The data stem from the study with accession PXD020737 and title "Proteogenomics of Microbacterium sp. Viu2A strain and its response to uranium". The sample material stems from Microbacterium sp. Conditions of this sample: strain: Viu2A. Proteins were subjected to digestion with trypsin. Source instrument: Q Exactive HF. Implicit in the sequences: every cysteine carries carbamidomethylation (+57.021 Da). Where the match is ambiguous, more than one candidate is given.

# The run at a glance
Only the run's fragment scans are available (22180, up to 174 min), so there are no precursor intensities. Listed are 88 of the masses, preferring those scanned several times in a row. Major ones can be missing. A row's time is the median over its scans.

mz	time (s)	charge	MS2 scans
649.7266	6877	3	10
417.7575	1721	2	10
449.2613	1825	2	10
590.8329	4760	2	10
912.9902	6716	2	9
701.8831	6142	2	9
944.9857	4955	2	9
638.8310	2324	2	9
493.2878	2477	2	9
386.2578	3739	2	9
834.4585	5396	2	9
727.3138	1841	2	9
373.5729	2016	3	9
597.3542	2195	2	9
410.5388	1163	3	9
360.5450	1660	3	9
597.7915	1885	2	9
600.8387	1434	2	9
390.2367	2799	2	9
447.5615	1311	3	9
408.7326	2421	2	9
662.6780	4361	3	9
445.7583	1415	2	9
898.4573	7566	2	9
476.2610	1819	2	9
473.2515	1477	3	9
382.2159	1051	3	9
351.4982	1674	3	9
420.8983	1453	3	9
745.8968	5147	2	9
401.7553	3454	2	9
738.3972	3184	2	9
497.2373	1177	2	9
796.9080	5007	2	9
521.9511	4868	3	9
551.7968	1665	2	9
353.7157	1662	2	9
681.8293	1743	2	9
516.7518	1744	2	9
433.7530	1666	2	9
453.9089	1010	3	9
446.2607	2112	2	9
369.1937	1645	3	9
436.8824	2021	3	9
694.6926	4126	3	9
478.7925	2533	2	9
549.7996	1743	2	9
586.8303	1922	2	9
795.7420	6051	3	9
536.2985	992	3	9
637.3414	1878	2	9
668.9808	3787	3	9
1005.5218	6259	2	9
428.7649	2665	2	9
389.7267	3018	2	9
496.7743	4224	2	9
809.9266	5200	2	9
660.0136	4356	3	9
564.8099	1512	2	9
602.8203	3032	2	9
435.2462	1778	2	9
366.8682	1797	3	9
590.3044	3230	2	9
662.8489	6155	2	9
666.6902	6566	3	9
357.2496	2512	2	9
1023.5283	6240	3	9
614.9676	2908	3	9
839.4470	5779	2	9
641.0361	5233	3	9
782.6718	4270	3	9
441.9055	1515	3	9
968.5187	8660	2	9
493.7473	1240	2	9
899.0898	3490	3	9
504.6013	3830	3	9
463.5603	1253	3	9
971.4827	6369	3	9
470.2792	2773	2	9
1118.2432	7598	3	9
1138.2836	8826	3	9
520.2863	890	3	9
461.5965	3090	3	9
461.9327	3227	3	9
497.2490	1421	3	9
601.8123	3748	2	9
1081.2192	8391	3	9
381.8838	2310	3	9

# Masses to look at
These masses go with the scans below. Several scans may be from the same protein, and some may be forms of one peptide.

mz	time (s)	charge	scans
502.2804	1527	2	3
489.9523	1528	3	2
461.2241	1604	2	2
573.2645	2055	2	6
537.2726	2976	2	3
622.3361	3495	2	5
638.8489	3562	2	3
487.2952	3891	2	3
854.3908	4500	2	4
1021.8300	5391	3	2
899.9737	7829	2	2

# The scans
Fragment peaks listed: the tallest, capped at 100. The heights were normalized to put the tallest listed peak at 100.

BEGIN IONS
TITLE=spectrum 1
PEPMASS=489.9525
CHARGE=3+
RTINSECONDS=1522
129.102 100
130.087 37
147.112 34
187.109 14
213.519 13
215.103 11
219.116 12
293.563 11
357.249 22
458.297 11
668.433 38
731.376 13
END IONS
Leading candidate: VDKAEKEPLTPIK (high, 90%)
Source protein: ABC transporter ATP-binding protein (F6W70_09615, A0AAD4A036, Microbacterium maritypicum)
Explained peaks: {"y1-H2O": 129.102, "y1-NH3": 130.087, "y1": 147.112, "a2": 187.109, "b2": 215.103, "y3": 357.249, "y4": 458.297, "y6": 668.433}

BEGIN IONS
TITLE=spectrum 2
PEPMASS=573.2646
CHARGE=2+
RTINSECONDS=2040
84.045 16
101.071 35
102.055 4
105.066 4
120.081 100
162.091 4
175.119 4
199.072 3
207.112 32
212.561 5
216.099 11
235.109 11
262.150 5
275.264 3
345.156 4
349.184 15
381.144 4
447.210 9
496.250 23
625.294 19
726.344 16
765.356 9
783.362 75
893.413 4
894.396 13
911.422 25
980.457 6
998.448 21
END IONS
Leading candidate: FSQGTEFSSR (very high, 99%)
Source protein: DsbA family protein (NMQ05_14485, A0ACD4B497, Microbacterium maritypicum)
Explained peaks: {"imm(E-H2O)": 84.045, "imm(Q)": 101.071, "imm(E)": 102.055, "imm(F)": 120.081, "y1": 175.119, "a2": 207.112, "internal SQ": 216.099, "b2": 235.109, "y2": 262.150, "b3-H2O": 345.156, "y3": 349.184, "y8-H2O++": 447.210, "y4": 496.250, "y5": 625.294, "y6": 726.344, "y7-H2O": 765.356, "y7": 783.362, "y8-H2O": 893.413, "y8-NH3": 894.396, "y8": 911.422, "y9-H2O": 980.457, "y9": 998.448}

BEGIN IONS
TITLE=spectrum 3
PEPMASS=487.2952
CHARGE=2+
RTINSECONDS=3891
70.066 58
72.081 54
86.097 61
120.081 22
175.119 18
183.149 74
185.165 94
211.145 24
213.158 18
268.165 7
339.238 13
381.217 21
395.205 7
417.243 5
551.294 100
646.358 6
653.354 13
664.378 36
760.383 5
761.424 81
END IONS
Leading candidate: VIPLGVYGR (very high, 99%)
Source protein: Aminopeptidase N (pepN, A0AAD4A065, Microbacterium maritypicum)
Explained peaks: {"imm(P)": 70.066, "imm(V)": 72.081, "imm(L/I)": 86.097, "y1": 175.119, "internal IP-CO": 183.149, "a2": 185.165, "internal IP": 211.145, "b2": 213.158, "internal PLG": 268.165, "y7++": 381.217, "y3": 395.205, "y5": 551.294, "y6": 664.378, "y7": 761.424}

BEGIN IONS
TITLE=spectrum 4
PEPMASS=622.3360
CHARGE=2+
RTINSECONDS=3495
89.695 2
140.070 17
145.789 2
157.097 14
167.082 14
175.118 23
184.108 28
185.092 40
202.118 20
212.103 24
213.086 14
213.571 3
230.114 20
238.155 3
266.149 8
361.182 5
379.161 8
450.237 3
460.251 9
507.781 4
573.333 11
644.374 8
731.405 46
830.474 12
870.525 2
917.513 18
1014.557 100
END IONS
Leading candidate: QTPSVSAIVADR (very high, 99%)
Source protein: Beta-ketoacyl-[acyl-carrier-protein] synthase III (F6W70_09190, A0A4Y4B9M6, Microbacterium maritypicum)
Explained peaks: {"internal PS-CO": 157.097, "internal PS-H2O": 167.082, "y1": 175.118, "internal PS": 185.092, "a2": 202.118, "b2-H2O": 212.103, "b2-NH3": 213.086, "b2": 230.114, "y3": 361.182, "y4": 460.251, "y10++": 507.781, "y5": 573.333, "y6": 644.374, "y7": 731.405, "y8": 830.474, "y9": 917.513, "y10": 1014.557}

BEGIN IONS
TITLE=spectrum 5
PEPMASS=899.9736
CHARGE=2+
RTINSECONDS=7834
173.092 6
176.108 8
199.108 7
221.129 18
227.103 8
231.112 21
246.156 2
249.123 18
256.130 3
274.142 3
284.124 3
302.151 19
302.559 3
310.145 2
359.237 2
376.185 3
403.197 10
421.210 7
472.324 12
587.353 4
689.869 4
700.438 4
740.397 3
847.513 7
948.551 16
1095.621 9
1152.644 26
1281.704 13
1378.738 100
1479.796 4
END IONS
Leading candidate: FTATPEGFTFIDLIAR (very high, 99%)
Source protein: Aminopeptidase N (pepN, A0AAD4A065, Microbacterium maritypicum)
Explained peaks: {"internal TA": 173.092, "internal TP": 199.108, "a2": 221.129, "internal PE": 227.103, "b2-H2O": 231.112, "y2": 246.156, "b2": 249.123, "internal TAT-H2O": 256.130, "internal TAT": 274.142, "internal PEG": 284.124, "b3-H2O": 302.151, "y3": 359.237, "internal FID": 376.185, "b4-H2O": 403.197, "b4": 421.210, "y4": 472.324, "y5": 587.353, "y12++": 689.869, "y6": 700.438, "y13++": 740.397, "y7": 847.513, "y8": 948.551, "y9": 1095.621, "y10": 1152.644, "y12": 1378.738, "y13": 1479.796}

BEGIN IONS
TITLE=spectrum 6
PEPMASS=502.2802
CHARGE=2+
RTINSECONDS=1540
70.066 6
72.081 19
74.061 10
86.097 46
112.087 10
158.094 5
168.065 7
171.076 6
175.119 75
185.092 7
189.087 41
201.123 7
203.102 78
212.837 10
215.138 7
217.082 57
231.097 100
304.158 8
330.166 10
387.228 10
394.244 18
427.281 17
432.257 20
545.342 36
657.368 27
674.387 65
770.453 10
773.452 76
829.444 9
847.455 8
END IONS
Leading candidate: SEITELRR (low, 60%)
Source protein: Keratin, type I cytoskeletal 10 (KRT10, P13645, Homo sapiens) (or a close relative), a common contaminant, if the peptide is right
Explained peaks: {"imm(T)": 74.061, "imm(L/I)": 86.097, "imm(R-NH3)": 112.087, "y1-NH3": 158.094, "y1": 175.119, "a2": 189.087, "internal TE-CO": 203.102, "internal IT": 215.138, "b2": 217.082, "internal TE": 231.097, "b3": 330.166, "y6++": 394.244, "y3-NH3": 427.281, "y5-NH3": 657.368, "y5": 674.387, "y6-NH3": 770.453, "b7": 829.444}

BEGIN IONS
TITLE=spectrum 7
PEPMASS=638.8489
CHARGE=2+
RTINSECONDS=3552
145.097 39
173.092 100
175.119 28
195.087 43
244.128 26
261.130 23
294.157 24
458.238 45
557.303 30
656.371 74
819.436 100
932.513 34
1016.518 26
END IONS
Leading candidate: TAATLYVVPADR (very high, 99%)
Source protein: Aminopeptidase N (pepN, A0AAD4A065, Microbacterium maritypicum)
Explained peaks: {"a2": 145.097, "b2": 173.092, "y1": 175.119, "b3": 244.128, "y4": 458.238, "y5": 557.303, "y6": 656.371, "y7": 819.436, "y8": 932.513}

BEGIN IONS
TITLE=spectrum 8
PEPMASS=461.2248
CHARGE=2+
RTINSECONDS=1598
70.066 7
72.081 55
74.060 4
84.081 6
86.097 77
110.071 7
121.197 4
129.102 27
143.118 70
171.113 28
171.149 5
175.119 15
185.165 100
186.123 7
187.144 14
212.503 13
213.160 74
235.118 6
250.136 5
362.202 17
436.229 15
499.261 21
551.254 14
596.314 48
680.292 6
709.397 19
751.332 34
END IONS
Leading candidate: AVAEDGGFR (very high, 99%)
Source protein: Sulfurtransferase (F6W70_08780, A0A4Y4B5P2, Microbacterium maritypicum)
Explained peaks: {"imm(V)": 72.081, "a2": 143.118, "b2": 171.113, "y1": 175.119, "y4": 436.229, "y5": 551.254, "y6": 680.292, "y7": 751.332}

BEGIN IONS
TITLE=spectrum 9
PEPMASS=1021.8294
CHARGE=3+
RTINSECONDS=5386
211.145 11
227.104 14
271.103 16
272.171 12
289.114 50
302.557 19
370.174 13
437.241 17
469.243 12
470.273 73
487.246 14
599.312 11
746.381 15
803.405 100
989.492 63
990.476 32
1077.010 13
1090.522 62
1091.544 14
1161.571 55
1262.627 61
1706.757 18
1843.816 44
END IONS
Leading candidate: VVSNSPTPEPIVHDDDVTATWGFEPTPR (high, 90%)
Source protein: Aminopeptidase N (pepN, A0AAD4A065, Microbacterium maritypicum)
Explained peaks: {"internal PI": 211.145, "internal PE": 227.104, "internal SNS-H2O": 271.103, "y2": 272.171, "internal SNS": 289.114, "internal PEPI": 437.241, "b5-H2O": 469.243, "y4": 470.273, "b5": 487.246, "y5": 599.312, "y6": 746.381, "y7": 803.405, "y8": 989.492, "b10-H2O": 990.476, "y19++": 1077.010, "y9": 1090.522, "y10": 1161.571, "y11": 1262.627, "y15": 1706.757, "y16": 1843.816}

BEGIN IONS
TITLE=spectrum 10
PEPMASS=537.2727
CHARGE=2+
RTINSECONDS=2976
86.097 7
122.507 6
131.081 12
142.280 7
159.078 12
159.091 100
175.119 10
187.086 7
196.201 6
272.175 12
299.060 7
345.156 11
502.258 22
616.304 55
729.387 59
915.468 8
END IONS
Leading candidate: SAWLNTPER (very high, 99%)
Source protein: Beta-lactamase family protein (F6W70_00545, A0AAD3X2K9, Microbacterium maritypicum)
Explained peaks: {"imm(L/I)": 86.097, "a2": 131.081, "b2": 159.078, "imm(W)": 159.091, "y1": 175.119, "b3": 345.156, "y4": 502.258, "y5": 616.304, "y6": 729.387, "y7": 915.468}

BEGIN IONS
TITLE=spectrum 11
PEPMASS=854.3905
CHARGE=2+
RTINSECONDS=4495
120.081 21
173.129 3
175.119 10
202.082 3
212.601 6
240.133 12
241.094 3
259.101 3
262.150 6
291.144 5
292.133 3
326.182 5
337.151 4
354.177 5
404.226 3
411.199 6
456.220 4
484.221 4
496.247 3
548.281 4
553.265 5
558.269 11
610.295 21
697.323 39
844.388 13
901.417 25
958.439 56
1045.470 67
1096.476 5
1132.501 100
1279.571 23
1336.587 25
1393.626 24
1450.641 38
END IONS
Leading candidate: GSLGGGFSSGGFSGGSFSR (very high, 99%)
Source protein: Keratin, type I cytoskeletal 10 (KRT10, P13645, Homo sapiens) (or a close relative), a common contaminant
Explained peaks: {"imm(F)": 120.081, "y1": 175.119, "internal SGG": 202.082, "b3-H2O": 240.133, "y2": 262.150, "b5-H2O": 354.177, "b6-H2O": 411.199, "y4": 496.247, "b7-H2O": 558.269, "y6": 610.295, "y7": 697.323, "y8": 844.388, "y9": 901.417, "y10": 958.439, "y11": 1045.470, "y12": 1132.501, "y13": 1279.571, "y14": 1336.587, "y15": 1393.626, "y16": 1450.641}

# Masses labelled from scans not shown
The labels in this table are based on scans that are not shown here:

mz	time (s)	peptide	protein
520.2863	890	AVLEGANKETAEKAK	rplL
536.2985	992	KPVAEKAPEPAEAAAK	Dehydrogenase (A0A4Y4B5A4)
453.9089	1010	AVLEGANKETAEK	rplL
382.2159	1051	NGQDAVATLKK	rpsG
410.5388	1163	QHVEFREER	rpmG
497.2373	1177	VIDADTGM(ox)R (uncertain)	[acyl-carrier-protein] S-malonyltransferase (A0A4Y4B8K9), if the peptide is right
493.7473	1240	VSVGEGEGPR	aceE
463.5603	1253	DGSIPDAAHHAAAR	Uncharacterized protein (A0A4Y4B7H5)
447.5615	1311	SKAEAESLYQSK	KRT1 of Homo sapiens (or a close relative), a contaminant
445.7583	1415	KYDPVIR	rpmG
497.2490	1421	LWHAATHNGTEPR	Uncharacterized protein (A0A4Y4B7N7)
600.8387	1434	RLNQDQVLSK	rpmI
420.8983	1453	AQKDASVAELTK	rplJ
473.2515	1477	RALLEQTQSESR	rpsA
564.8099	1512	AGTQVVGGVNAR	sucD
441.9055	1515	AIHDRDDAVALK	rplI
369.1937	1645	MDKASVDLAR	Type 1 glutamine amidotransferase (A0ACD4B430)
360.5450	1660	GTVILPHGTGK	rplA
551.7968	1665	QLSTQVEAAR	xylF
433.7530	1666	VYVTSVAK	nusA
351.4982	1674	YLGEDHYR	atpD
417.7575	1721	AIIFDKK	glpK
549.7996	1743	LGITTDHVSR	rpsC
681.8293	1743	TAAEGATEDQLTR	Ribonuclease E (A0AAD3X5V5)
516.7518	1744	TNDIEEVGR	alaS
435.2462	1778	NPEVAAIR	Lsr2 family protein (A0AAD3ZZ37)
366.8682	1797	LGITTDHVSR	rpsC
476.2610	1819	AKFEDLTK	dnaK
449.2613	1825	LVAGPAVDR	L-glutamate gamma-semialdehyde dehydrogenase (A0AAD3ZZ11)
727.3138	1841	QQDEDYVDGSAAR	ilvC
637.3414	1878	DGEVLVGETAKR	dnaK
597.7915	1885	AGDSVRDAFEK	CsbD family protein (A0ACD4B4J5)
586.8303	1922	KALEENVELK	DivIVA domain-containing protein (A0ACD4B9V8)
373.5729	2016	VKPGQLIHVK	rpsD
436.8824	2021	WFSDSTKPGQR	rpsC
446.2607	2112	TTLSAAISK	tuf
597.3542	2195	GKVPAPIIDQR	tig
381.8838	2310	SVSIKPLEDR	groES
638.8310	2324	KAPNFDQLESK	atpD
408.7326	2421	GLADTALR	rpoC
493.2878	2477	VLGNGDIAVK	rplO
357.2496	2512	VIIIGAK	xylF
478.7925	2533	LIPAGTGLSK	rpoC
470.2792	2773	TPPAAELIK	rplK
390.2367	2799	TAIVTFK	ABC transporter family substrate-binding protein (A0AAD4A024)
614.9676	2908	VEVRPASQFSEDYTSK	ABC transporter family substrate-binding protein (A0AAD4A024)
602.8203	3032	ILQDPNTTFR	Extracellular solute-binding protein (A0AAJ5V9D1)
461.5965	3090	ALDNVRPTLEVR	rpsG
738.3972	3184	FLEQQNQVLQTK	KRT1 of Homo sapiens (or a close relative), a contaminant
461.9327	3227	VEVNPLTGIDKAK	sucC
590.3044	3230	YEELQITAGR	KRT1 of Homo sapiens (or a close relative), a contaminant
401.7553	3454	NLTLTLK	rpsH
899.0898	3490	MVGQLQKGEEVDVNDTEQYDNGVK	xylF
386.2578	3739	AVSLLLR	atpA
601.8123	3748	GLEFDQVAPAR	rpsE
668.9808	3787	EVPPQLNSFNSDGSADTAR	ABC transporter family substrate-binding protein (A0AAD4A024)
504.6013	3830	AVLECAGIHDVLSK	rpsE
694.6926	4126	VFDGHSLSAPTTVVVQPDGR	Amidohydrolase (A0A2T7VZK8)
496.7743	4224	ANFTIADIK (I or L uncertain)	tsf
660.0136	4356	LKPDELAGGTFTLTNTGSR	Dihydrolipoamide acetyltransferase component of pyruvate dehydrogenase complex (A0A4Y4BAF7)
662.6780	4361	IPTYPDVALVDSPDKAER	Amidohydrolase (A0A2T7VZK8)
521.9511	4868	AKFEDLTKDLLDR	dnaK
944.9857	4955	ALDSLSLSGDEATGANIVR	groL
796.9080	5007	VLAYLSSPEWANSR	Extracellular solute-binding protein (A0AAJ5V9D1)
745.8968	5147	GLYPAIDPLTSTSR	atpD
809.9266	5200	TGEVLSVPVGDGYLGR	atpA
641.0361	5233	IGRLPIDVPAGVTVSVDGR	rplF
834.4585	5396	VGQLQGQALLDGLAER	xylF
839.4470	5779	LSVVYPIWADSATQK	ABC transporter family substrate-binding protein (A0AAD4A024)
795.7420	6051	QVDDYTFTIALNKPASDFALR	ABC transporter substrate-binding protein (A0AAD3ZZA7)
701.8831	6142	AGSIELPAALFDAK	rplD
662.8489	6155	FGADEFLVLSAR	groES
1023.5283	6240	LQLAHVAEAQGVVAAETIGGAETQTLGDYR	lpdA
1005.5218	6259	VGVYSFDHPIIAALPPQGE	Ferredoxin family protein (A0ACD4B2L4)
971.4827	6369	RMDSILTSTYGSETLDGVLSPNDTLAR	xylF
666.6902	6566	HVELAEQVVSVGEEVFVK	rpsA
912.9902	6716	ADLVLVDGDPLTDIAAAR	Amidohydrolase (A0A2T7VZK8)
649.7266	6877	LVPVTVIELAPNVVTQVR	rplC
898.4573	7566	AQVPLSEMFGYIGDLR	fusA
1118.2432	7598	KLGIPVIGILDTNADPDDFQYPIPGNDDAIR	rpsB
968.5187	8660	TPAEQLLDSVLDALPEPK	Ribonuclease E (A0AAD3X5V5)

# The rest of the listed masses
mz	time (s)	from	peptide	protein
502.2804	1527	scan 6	SEITELRR (uncertain)	KRT10 of Homo sapiens (or a close relative), a contaminant, if the peptide is right
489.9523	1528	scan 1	VDKAEKEPLTPIK	ABC transporter ATP-binding protein (A0AAD4A036)
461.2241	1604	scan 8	AVAEDGGFR	Sulfurtransferase (A0A4Y4B5P2)
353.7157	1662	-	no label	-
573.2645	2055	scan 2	FSQGTEFSSR	DsbA family protein (A0ACD4B497)
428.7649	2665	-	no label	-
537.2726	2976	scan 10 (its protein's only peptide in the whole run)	SAWLNTPER	Beta-lactamase family protein (A0AAD3X2K9) (rests on one peptide)
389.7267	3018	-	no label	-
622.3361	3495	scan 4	QTPSVSAIVADR	Beta-ketoacyl-[acyl-carrier-protein] synthase III (A0A4Y4B9M6)
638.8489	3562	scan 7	TAATLYVVPADR	pepN
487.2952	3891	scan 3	VIPLGVYGR	pepN
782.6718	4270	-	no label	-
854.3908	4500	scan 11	GSLGGGFSSGGFSGGSFSR	KRT10 of Homo sapiens (or a close relative), a contaminant
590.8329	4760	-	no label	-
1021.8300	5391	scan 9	VVSNSPTPEPIVHDDDVTATWGFEPTPR	pepN
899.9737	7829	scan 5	FTATPEGFTFIDLIAR	pepN
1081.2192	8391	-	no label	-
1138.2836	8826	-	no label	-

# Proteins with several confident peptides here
- Scans 3, 5, 7 and 9: 4 peptides of Aminopeptidase N (pepN, A0AAD4A065, Microbacterium maritypicum). These scans cover residues 44-59, 158-185, 212-220 and 611-622 of its 850 residues.